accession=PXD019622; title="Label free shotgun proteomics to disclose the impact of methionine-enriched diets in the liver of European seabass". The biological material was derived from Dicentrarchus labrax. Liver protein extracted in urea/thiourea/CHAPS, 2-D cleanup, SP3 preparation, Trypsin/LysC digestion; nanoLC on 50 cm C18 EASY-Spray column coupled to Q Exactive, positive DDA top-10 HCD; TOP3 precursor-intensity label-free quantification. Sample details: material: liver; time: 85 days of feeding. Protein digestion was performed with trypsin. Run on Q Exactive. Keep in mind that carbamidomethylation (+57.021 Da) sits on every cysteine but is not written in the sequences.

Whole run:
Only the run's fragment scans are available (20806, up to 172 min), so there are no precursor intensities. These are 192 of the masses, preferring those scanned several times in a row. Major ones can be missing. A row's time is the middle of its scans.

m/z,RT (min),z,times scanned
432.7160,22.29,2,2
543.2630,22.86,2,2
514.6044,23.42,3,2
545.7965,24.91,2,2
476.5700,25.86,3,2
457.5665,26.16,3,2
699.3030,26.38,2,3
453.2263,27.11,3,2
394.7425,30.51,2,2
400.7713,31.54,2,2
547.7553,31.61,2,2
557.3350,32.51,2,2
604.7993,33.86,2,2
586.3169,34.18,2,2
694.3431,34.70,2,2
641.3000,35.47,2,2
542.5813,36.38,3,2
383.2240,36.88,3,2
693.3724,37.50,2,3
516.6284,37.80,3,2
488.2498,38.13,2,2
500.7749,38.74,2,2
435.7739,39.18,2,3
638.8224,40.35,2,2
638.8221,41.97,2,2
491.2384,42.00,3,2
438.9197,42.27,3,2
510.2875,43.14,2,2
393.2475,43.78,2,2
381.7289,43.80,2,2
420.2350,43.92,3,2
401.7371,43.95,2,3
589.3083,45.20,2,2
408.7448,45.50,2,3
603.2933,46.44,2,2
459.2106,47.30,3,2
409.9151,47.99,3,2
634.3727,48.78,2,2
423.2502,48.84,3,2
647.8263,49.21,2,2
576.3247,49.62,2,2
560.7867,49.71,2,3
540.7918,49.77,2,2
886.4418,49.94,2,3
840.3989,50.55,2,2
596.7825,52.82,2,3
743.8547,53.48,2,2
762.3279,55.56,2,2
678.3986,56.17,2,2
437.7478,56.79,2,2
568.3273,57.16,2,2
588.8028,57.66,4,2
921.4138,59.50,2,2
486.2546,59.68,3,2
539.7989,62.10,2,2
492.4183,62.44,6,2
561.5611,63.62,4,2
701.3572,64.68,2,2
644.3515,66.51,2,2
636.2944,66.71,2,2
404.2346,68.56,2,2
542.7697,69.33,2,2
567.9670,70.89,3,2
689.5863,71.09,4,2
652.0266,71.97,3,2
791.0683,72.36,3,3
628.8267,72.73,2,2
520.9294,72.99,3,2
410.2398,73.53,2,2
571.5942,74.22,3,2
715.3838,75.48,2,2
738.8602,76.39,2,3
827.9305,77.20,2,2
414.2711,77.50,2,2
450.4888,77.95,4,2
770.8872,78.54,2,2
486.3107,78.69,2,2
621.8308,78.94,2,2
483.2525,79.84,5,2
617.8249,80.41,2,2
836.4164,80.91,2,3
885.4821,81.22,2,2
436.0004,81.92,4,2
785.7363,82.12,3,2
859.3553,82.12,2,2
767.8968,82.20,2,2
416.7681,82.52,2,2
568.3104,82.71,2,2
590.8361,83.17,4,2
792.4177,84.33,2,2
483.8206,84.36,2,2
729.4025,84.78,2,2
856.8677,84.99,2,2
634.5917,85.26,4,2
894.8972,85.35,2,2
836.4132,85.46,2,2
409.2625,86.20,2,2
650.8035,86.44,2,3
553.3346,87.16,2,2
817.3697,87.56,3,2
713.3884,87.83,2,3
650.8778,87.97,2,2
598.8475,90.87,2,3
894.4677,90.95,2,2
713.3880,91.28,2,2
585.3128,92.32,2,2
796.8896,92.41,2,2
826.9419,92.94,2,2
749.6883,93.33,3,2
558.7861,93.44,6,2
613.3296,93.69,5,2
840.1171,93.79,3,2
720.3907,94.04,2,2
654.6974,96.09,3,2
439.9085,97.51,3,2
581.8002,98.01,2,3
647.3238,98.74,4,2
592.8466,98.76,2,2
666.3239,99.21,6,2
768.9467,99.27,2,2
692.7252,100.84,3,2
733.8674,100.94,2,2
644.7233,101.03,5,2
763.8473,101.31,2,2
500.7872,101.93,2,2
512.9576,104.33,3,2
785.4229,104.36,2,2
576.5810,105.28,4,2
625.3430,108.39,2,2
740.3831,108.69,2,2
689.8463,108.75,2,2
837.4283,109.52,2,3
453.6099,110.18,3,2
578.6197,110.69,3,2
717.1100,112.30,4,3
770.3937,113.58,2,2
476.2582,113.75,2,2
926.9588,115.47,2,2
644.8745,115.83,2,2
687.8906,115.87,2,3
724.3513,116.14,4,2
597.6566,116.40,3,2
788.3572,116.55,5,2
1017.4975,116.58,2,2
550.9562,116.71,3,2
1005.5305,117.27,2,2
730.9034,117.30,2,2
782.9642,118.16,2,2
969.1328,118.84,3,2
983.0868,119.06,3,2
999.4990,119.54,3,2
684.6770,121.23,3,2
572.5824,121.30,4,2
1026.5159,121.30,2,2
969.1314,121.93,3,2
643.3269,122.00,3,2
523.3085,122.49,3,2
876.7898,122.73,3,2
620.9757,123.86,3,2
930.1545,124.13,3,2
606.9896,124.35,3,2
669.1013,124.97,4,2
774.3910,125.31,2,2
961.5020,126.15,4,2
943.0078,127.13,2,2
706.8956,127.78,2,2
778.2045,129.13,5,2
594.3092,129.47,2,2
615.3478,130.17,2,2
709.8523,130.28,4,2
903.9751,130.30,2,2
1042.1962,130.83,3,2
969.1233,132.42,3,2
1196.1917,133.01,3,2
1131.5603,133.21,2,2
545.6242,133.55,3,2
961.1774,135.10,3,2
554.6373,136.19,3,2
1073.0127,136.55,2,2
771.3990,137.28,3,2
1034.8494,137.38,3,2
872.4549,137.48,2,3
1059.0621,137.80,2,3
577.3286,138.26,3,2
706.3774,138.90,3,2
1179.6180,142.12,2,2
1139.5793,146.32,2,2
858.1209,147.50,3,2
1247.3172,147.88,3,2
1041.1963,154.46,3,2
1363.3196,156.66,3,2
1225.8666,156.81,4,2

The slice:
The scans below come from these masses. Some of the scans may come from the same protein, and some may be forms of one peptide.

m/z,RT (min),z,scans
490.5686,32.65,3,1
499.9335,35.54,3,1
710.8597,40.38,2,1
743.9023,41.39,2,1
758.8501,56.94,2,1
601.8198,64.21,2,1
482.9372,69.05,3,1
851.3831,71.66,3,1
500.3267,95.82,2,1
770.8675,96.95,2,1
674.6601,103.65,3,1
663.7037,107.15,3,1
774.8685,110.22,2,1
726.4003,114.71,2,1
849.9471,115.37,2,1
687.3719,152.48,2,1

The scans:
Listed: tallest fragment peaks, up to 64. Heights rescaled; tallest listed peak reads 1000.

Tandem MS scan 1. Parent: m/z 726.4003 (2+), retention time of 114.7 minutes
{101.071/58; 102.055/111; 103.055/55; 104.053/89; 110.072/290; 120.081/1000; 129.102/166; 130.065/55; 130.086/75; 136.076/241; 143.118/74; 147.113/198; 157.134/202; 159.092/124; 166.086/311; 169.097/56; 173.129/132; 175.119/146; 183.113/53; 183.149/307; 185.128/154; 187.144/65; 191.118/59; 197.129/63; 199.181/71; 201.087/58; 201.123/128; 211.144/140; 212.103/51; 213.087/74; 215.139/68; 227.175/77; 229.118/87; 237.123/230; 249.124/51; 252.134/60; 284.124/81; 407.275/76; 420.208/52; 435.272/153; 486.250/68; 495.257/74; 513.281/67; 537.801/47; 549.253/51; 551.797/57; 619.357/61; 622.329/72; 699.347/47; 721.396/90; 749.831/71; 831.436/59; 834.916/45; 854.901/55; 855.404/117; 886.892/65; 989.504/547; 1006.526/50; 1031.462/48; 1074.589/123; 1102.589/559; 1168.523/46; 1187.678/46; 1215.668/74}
What it could be:
  LLAHPSPDTGLLAF	99%
Protein: Isochorismatase domain containing 2 (A0A8C4DFE2)
What each peak is: 110.072 [immonium H], 120.081 [immonium F], 157.134 [int. LA-CO], 166.086 [y1], 185.128 [int. LA], 199.181 [a2], 213.087 [int. PD], 227.175 [b2], 237.123 [y2], 407.275 [a4], 435.272 [b4], 486.250 [b10-H2O(2+)], 495.257 [b10(2+)], 551.797 [b11(2+)], 619.357 [b6], 831.436 [b8], 989.504 [b10], 1074.589 [a11], 1102.589 [b11], 1187.678 [a12], 1215.668 [b12]

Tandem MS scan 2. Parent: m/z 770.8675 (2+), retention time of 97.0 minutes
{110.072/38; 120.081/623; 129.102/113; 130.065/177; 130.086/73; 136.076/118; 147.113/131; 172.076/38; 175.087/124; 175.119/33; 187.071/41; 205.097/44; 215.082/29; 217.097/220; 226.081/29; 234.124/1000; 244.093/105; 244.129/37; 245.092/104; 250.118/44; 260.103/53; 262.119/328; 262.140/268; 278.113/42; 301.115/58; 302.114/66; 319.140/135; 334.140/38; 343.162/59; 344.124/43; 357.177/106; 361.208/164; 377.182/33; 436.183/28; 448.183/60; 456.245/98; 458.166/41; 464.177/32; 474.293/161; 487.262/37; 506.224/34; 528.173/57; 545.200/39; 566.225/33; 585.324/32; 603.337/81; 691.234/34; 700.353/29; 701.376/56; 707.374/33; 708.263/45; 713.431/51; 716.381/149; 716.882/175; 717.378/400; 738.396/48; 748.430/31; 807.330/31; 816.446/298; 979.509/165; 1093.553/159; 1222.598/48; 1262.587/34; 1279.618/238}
What it could be:
  NFGENYVNELVDK	99%
Protein: Pyridoxal phosphate homeostasis protein (PROSC, A0A8P4GQX9)
What each peak is: 120.081 [immonium F], 129.102 [y1-H2O], 130.086 [y1-NH3], 136.076 [immonium Y], 147.113 [y1], 187.071 [int. GE], 205.097 [int. FG], 226.081 [int. EN-H2O], 234.124 [a2], 244.093 [int. EN], 244.129 [y2-H2O], 245.092 [b2-NH3], 250.118 [int. NY-CO], 262.119 [b2], 262.140 [y2], 278.113 [int. NY], 301.115 [int. GEN], 302.114 [b3-NH3], 319.140 [b3], 334.140 [int. FGE], 343.162 [int. VNE], 357.177 [int. NEL], 361.208 [y3], 377.182 [int. NYV], 448.183 [b4], 456.245 [int. VNEL], 464.177 [int. GENY], 474.293 [y4], 506.224 [int. ENYV], 545.200 [b5-NH3], 585.324 [y5-H2O], 603.337 [y5], 700.353 [y6-NH3], 708.263 [b6-NH3], 717.378 [y6], 807.330 [b7-NH3], 816.446 [y7], 979.509 [y8], 1093.553 [y9], 1222.598 [y10]

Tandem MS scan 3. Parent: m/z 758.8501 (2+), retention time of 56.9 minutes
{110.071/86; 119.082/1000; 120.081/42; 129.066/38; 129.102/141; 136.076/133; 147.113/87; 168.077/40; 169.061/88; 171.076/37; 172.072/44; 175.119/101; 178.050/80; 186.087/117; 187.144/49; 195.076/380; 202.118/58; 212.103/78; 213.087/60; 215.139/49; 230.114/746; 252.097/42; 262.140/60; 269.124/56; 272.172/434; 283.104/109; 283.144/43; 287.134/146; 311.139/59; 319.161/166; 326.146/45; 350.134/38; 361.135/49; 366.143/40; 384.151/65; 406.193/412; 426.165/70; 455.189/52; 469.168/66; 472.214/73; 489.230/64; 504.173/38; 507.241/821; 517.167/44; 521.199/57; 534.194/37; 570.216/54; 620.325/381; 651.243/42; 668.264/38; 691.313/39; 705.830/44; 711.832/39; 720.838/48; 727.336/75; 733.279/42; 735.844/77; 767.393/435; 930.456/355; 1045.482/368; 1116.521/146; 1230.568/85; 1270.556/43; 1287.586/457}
What it could be:
  TQGNADYFITSGDK	99%
Protein: Phytanoyl-CoA dioxygenase domain-containing protein 1 (A0A8C4IE18)
What each peak is: 120.081 [immonium F], 129.102 [y1-H2O], 136.076 [immonium Y], 147.113 [y1], 172.072 [int. GN], 186.087 [int. QG], 187.144 [int. IT-CO], 202.118 [a2], 212.103 [b2-H2O], 213.087 [b2-NH3], 215.139 [int. IT], 230.114 [b2], 262.140 [y2], 269.124 [b3-H2O], 283.144 [int. YF-CO], 287.134 [b3], 311.139 [int. YF], 319.161 [y3], 350.134 [int. ADY], 361.135 [int. TSGD], 384.151 [b4-NH3], 406.193 [y4], 426.165 [int. DYF], 455.189 [b5-NH3], 472.214 [b5], 489.230 [y5-H2O], 507.241 [y5], 570.216 [b6-NH3], 620.325 [y6], 733.279 [b7-NH3], 767.393 [y7], 930.456 [y8], 1045.482 [y9], 1116.521 [y10], 1230.568 [y11], 1270.556 [y12-NH3], 1287.586 [y12]

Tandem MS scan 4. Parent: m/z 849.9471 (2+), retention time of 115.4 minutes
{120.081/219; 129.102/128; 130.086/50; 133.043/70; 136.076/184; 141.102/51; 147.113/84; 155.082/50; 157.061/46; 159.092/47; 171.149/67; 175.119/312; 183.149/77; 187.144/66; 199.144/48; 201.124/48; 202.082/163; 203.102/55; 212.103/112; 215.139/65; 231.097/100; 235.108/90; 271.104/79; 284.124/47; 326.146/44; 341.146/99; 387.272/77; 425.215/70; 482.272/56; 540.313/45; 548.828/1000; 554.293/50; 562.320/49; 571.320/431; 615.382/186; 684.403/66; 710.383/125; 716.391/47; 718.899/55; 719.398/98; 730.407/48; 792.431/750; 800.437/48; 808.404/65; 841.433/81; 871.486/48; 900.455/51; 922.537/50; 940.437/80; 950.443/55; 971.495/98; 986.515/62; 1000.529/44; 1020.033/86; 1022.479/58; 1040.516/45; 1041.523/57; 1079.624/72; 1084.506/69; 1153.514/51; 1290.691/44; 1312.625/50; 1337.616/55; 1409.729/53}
What it could be:
  DFPGADPLRDVEVLR	99%
Protein: Annexin (ANXA11B, E6ZHH6)
What each peak is: 120.081 [immonium F], 155.082 [int. PG], 175.119 [y1], 235.108 [a2], 284.124 [int. ADP], 341.146 [int. PGAD], 387.272 [y3], 482.272 [int. DPLR], 540.313 [y9-NH3(2+)], 548.828 [y9(2+)], 615.382 [y5], 710.383 [y13-NH3(2+)], 718.899 [y13(2+)], 730.407 [y6], 792.431 [y14(2+)], 841.433 [p-NH3(2+)], 1079.624 [y9-NH3], 1084.506 [b10], 1312.625 [b12]

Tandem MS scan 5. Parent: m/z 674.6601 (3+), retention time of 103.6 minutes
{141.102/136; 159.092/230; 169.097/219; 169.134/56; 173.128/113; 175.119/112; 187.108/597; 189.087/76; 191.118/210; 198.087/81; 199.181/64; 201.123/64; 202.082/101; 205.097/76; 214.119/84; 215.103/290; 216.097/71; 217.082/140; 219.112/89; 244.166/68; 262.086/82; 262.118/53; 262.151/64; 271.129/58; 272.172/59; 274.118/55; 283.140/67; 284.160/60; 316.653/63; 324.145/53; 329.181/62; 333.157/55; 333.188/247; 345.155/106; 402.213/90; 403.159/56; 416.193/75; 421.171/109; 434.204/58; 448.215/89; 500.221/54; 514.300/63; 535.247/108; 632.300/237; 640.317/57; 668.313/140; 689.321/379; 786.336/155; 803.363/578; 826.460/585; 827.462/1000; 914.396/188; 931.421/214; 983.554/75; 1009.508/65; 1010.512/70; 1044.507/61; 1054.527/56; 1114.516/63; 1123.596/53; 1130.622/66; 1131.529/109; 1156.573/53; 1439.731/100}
What it could be:
  AFNTLSAWSLQNGPSDASR	99%
Protein: STEAP family member 4 (LOC127366687, A0A8C4EMN5)
What each peak is: 159.092 [immonium W], 175.119 [y1], 191.118 [a2], 216.097 [y4-NH3(2+)], 219.112 [b2], 262.151 [y2], 316.653 [y6(2+)], 329.181 [int. NTL], 333.157 [b3], 333.188 [y3], 345.155 [int. SAW], 416.193 [b4-H2O], 434.204 [b4], 448.215 [y4], 535.247 [y5], 632.300 [y6], 689.321 [y7], 786.336 [y8-NH3], 803.363 [y8], 914.396 [y9-NH3], 931.421 [y9], 1044.507 [y10], 1114.516 [y11-NH3], 1131.529 [y11]

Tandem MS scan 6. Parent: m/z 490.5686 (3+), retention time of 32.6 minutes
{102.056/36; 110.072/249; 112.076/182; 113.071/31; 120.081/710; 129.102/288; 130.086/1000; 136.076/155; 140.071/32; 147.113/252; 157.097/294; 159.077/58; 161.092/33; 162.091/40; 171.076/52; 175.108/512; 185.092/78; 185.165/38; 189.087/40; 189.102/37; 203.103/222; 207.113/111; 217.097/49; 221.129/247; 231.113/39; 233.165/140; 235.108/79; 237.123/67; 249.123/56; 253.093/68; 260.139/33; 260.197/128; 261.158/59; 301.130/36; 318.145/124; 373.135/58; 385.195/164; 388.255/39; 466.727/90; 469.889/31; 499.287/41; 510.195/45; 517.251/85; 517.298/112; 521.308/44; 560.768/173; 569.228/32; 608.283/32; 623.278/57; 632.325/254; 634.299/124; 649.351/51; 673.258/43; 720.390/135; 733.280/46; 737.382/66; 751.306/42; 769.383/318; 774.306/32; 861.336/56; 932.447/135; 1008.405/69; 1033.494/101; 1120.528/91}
What it could be:
  TTFSTYHDEQLK	99%
Protein: Phytanoyl-CoA dioxygenase domain-containing protein 1 (A0A8C4IE18)
What each peak is: 102.056 [immonium E], 110.072 [immonium H], 120.081 [immonium F], 129.102 [y1-H2O], 130.086 [y1-NH3], 136.076 [immonium Y], 147.113 [y1], 161.092 [int. ST-CO], 171.076 [int. ST-H2O], 175.108 [a2], 185.092 [b2-H2O], 189.087 [int. ST], 203.103 [b2], 207.113 [int. FS-CO], 217.097 [int. FS-H2O], 221.129 [int. TF-CO], 231.113 [int. TF-H2O], 235.108 [int. FS], 249.123 [int. TF], 253.093 [int. HD], 260.197 [y2], 301.130 [int. YH], 373.135 [int. DEQ], 385.195 [y6(2+)], 388.255 [y3], 466.727 [y7(2+)], 499.287 [y4-H2O], 510.195 [int. HDEQ], 517.251 [y8(2+)], 517.298 [y4], 560.768 [y9(2+)], 632.325 [y5], 634.299 [y10(2+)], 769.383 [y6], 932.447 [y7], 1033.494 [y8], 1120.528 [y9]

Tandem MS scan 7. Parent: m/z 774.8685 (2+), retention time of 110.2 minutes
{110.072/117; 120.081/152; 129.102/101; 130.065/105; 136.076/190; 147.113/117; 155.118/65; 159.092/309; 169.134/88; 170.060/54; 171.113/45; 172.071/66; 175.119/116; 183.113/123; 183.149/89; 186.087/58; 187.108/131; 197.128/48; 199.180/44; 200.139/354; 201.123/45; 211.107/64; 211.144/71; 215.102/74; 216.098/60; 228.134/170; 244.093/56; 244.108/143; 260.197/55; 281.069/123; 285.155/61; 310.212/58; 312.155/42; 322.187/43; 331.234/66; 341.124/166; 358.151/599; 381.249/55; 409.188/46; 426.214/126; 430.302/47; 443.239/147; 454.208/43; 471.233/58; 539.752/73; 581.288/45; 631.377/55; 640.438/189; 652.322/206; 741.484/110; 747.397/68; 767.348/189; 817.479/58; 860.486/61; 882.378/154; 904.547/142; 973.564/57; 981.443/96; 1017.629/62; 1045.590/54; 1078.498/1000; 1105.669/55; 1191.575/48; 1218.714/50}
What it could be:
  WGNLPVDDAMQFR	99%
Protein: glutaminase (gls2b, A0A8C4H7N9)
What each peak is: 120.081 [immonium F], 159.092 [immonium W], 169.134 [int. PV-CO], 172.071 [int. GN], 175.119 [y1], 183.149 [int. LP-CO], 187.108 [int. VD-CO], 197.128 [int. PV], 211.144 [int. LP], 215.102 [int. VD], 244.108 [b2], 285.155 [int. GNL], 310.212 [int. LPV], 312.155 [int. PVD], 322.187 [y2], 341.124 [b3-NH3], 358.151 [b3], 443.239 [a4], 454.208 [b4-NH3], 471.233 [b4], 539.752 [y9(2+)], 581.288 [y4], 652.322 [y5], 767.348 [y6], 882.378 [y7], 981.443 [y8], 1078.498 [y9], 1191.575 [y10]
Likely interfering peptide: NLTNSLYTPIVALK/2 at m/z 773.95, with 147.113 [y1], 228.134 [b2], 260.197 [y2], 331.234 [y3], 430.302 [y4], 640.438 [y6], 741.484 [y7], 904.547 [y8], 1017.629 [y9], 1218.714 [y11]

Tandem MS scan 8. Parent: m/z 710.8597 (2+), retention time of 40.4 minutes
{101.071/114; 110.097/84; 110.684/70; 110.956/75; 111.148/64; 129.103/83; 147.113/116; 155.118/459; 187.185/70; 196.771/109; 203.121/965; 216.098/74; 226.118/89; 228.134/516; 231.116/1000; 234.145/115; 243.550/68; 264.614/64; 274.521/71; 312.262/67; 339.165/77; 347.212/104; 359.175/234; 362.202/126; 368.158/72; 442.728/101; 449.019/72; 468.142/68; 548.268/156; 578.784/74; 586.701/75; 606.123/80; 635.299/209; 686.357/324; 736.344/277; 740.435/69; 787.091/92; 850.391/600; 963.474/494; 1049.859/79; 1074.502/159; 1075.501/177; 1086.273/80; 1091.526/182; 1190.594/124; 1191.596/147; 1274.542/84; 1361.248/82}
What it could be:
  VMVQINTSGEQSK	99%
Protein: Pyridoxal phosphate homeostasis protein (PROSC, A0A8P4GQX9)
What each peak is: 101.071 [immonium Q], 129.103 [y1-H2O], 147.113 [y1], 203.121 [a2], 216.098 [int. NT], 228.134 [int. VQ], 231.116 [b2], 234.145 [y2], 359.175 [int. MVQ], 362.202 [y3], 548.268 [y5], 635.299 [y6], 736.344 [y7], 850.391 [y8], 963.474 [y9], 1074.502 [y10-NH3], 1075.501 [y10-NH3+i], 1091.526 [y10], 1190.594 [y11], 1191.596 [y11+i]

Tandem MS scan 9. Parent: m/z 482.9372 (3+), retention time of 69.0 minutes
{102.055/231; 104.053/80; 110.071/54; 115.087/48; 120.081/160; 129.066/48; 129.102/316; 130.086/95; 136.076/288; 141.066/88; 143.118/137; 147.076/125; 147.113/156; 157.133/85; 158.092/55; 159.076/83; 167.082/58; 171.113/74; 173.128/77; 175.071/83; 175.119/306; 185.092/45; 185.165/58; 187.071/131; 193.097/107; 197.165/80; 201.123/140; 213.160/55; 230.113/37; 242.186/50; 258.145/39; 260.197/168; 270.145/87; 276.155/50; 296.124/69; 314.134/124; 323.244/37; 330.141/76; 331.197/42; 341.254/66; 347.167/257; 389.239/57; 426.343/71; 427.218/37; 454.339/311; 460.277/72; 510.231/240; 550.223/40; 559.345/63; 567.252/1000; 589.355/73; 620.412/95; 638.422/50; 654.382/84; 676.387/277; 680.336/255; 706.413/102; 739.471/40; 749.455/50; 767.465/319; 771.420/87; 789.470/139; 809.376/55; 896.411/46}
What it could be: no reliable match

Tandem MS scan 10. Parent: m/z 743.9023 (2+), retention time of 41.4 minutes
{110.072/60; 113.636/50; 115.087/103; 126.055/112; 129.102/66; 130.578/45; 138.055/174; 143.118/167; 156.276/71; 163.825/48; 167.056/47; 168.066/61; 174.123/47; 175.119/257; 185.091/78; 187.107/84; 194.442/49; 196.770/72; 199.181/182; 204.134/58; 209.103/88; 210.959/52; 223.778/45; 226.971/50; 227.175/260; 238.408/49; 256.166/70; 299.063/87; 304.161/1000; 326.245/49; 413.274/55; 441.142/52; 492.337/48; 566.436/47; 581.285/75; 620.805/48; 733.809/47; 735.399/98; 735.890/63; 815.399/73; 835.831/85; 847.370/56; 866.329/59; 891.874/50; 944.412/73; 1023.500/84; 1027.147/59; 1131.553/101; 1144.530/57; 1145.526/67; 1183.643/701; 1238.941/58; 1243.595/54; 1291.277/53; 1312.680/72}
What it could be:
  LLVSLSQGNRDER	90%
Protein: Annexin (ANXA11B, E6ZHH6)
What each peak is: 175.119 [y1], 187.107 [int. VS], 199.181 [a2], 227.175 [b2], 304.161 [y2], 326.245 [b3], 413.274 [b4], 581.285 [y10(2+)], 944.412 [y8-NH3], 1144.530 [y10-NH3], 1145.526 [y10-NH3+i], 1183.643 [b11], 1243.595 [y11-NH3], 1312.680 [b12]

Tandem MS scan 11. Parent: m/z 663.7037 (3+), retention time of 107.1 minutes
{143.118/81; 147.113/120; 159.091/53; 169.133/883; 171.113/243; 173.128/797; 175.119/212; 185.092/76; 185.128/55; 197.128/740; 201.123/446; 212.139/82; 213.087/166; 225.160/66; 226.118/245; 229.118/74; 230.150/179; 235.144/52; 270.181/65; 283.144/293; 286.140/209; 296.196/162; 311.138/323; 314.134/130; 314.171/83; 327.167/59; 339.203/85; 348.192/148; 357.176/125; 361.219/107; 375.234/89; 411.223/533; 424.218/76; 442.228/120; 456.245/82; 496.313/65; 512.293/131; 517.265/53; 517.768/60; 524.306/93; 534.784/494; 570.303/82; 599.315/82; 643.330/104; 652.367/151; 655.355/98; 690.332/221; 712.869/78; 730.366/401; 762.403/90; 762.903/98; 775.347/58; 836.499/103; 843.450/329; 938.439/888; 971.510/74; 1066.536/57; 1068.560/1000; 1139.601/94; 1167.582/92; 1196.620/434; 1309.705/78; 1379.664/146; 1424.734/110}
What it could be:
  LGVPVVDIGAPQLSMHSIR	99%
Protein: Aspartyl aminopeptidase (dnpep, A0A8C4I9X2)
What each peak is: 143.118 [a2], 171.113 [b2], 175.119 [y1], 226.118 [int. GAP], 270.181 [b3], 286.140 [int. DIG], 296.196 [int. VPV], 314.171 [int. VVD], 339.203 [int. PQL], 357.176 [y6-NH3(2+)], 375.234 [y3], 411.223 [int. PVVD], 512.293 [y4], 524.306 [int. PVVDI], 534.784 [y9(2+)], 570.303 [y10(2+)], 643.330 [y5], 655.355 [y12(2+)], 712.869 [y13(2+)], 730.366 [y6], 762.403 [y14(2+)], 762.903 [y14(2+)+i], 843.450 [y7], 971.510 [y8], 1068.560 [y9], 1139.601 [y10], 1196.620 [y11], 1309.705 [y12], 1424.734 [y13]

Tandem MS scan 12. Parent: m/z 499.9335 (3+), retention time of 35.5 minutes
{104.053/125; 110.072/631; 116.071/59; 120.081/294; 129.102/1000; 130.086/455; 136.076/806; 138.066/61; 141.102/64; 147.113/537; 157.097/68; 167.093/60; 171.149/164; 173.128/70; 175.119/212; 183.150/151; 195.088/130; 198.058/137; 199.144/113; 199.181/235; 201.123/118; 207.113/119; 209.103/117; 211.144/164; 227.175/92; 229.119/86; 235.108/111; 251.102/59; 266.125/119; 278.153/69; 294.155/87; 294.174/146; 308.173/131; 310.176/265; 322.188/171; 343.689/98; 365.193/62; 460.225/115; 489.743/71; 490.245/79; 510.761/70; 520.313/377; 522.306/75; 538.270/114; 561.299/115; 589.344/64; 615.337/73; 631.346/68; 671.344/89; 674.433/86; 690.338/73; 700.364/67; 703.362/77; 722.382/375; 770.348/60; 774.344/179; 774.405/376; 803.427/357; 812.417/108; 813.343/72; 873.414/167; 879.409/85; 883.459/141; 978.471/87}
What it could be:
  VGHALHAYEPLYK	99%
Protein: Phytanoyl-CoA dioxygenase domain-containing protein 1 (A0A8C4IE18)
What each peak is: 110.072 [immonium H], 129.102 [a2], 130.086 [y1-NH3], 136.076 [immonium Y], 147.113 [y1], 157.097 [b2], 167.093 [int. GH-CO], 183.150 [int. PL-CO], 195.088 [int. GH], 207.113 [int. AY-CO], 209.103 [int. HA], 211.144 [int. PL], 235.108 [int. AY], 266.125 [int. GHA], 294.155 [b3], 308.173 [b6(2+)], 310.176 [y2], 322.188 [int. HAL], 343.689 [b7(2+)], 365.193 [b4], 489.743 [b9(2+)], 490.245 [b9(2+)+i], 510.761 [y8(2+)], 520.313 [y4], 538.270 [b10(2+)], 615.337 [b6], 631.346 [y5-H2O], 671.344 [y11(2+)], 812.417 [y6], 883.459 [y7], 978.471 [b9]

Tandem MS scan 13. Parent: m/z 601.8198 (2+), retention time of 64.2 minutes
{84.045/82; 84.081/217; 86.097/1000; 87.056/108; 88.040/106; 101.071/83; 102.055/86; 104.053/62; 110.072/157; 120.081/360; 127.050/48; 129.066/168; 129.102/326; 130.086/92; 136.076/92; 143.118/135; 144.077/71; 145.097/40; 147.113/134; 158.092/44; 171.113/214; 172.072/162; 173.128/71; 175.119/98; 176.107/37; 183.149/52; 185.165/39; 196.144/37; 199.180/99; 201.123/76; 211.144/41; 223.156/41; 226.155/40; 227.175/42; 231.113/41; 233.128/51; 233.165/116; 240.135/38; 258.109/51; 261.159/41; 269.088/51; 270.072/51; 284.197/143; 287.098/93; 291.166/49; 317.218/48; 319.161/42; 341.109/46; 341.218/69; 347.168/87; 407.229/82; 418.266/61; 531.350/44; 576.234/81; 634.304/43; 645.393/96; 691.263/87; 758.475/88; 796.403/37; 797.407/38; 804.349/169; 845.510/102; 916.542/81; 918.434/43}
What it could be:
  NGDASINLTGLK	99%
Protein: CXADR Ig-like cell adhesion molecule (cxadr, A0A8P4KLG8)
What each peak is: 84.081 [immonium K-NH3], 86.097 [immonium L/I], 87.056 [a1], 88.040 [immonium D], 129.102 [y1-H2O], 130.086 [y1-NH3], 144.077 [a2], 147.113 [y1], 172.072 [b2], 269.088 [b3-H2O], 270.072 [b3-NH3], 287.098 [b3], 317.218 [y3], 341.109 [b4-NH3], 341.218 [int. INL], 418.266 [y4], 531.350 [y5], 645.393 [y6], 758.475 [y7], 845.510 [y8], 916.542 [y9]

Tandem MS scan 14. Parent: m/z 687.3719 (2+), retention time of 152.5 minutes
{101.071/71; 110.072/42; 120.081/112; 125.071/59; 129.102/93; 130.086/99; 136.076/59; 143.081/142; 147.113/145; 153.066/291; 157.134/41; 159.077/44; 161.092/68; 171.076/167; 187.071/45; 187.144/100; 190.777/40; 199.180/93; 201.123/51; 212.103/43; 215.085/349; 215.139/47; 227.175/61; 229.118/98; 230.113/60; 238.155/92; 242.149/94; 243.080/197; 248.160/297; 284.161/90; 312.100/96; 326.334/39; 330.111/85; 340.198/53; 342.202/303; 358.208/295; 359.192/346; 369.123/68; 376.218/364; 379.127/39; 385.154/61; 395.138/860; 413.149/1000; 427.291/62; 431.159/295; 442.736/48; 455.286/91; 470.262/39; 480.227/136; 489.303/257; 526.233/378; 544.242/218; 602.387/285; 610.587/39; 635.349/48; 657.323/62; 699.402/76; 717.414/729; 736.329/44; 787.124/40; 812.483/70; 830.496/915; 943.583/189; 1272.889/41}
What it could be: no confident match

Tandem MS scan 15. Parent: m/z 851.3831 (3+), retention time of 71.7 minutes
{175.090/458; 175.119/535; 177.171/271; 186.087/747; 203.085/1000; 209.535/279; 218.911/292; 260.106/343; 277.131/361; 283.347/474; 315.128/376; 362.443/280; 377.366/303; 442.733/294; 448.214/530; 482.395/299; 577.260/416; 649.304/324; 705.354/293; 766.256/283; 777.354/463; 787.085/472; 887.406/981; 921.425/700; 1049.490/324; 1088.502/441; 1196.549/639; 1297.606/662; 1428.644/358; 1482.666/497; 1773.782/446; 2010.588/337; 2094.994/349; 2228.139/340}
What it could be:
  MAGQEYVGFSNATFQSEKETGDR	99%
Protein: glutaminase (gls2b, A0A8C4H7N9)
What each peak is: 175.090 [a2], 175.119 [y1], 186.087 [int. GQ], 203.085 [b2], 260.106 [b3], 315.128 [int. GQE], 448.214 [y4], 577.260 [y5], 649.304 [y11(2+)], 705.354 [y6], 887.406 [y16(2+)], 921.425 [y8], 1049.490 [y9], 1196.549 [y10], 1297.606 [y11], 1482.666 [y13], 1773.782 [y16]

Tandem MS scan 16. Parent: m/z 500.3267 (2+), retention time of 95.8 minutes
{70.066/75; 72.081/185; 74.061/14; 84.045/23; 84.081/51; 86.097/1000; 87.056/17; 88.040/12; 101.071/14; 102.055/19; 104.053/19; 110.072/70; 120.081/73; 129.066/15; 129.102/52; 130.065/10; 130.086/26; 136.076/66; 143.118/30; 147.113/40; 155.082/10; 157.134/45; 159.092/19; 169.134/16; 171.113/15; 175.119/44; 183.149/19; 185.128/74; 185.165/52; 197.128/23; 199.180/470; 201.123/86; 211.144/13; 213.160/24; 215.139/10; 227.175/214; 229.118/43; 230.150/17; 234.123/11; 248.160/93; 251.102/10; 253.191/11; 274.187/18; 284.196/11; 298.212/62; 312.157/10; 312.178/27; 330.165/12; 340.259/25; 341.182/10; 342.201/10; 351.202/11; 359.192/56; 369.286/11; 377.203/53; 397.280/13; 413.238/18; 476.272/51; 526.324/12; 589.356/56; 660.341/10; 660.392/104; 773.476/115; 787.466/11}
What it could be:
  LLLALVETK	99%
Protein: Annexin (A0A8C4HIN5)
What each peak is: 72.081 [immonium V], 74.061 [immonium T], 84.045 [immonium E-H2O], 84.081 [immonium K-NH3], 86.097 [immonium L/I], 102.055 [immonium E], 129.102 [y1-H2O], 130.086 [y1-NH3], 147.113 [y1], 157.134 [int. LA-CO], 185.128 [int. LA], 185.165 [int. LV-CO], 199.180 [a2], 201.123 [int. VE-CO], 213.160 [int. LV], 227.175 [b2], 229.118 [int. VE], 230.150 [y2-H2O], 248.160 [y2], 284.196 [int. ALV], 298.212 [int. LLA], 312.157 [int. VET-H2O], 330.165 [int. VET], 340.259 [b3], 342.201 [int. LVE], 359.192 [y3-H2O], 377.203 [y3], 397.280 [int. LALV], 413.238 [int. ALVE], 476.272 [y4], 589.356 [y5], 660.392 [y6], 773.476 [y7]

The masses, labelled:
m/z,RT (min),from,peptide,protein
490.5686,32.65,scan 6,TTFSTYHDEQLK,Phytanoyl-CoA dioxygenase domain-containing protein 1 (A0A8C4IE18)
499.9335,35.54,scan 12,VGHALHAYEPLYK,Phytanoyl-CoA dioxygenase domain-containing protein 1 (A0A8C4IE18)
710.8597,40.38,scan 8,VMVQINTSGEQSK,PROSC
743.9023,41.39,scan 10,LLVSLSQGNRDER,ANXA11B
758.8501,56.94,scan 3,TQGNADYFITSGDK,Phytanoyl-CoA dioxygenase domain-containing protein 1 (A0A8C4IE18)
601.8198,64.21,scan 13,NGDASINLTGLK,cxadr
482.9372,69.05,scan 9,unknown,-
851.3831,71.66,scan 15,MAGQEYVGFSNATFQSEKETGDR,gls2b
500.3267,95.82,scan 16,LLLALVETK,Annexin (A0A8C4HIN5)
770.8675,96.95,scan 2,NFGENYVNELVDK,PROSC
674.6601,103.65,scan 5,AFNTLSAWSLQNGPSDASR,STEAP family member 4 (A0A8C4EMN5)
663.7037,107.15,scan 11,LGVPVVDIGAPQLSMHSIR,dnpep
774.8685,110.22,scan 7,WGNLPVDDAMQFR,gls2b
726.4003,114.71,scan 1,LLAHPSPDTGLLAF,Isochorismatase domain containing 2 (A0A8C4DFE2)
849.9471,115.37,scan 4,DFPGADPLRDVEVLR,ANXA11B
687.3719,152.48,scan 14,unknown,-

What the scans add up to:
- Scans 2 and 8: 2 peptides of Pyridoxal phosphate homeostasis protein (PROSC, A0A8P4GQX9). These scans cover residues 61-73 and 140-152 of its 294 residues.
- Scans 3, 6 and 12: 3 peptides of Phytanoyl-CoA dioxygenase domain-containing protein 1 (A0A8C4IE18). These scans cover residues 73-98 and 125-137 of its 314 residues.
- Scans 4 and 10: 2 peptides of Annexin (ANXA11B, E6ZHH6). These scans cover residues 195-209 and 336-348 of its 504 residues.
- Scans 7 and 15: 2 peptides of glutaminase (gls2b, A0A8C4H7N9). These scans cover residues 296-318 and 550-562 of its 600 residues.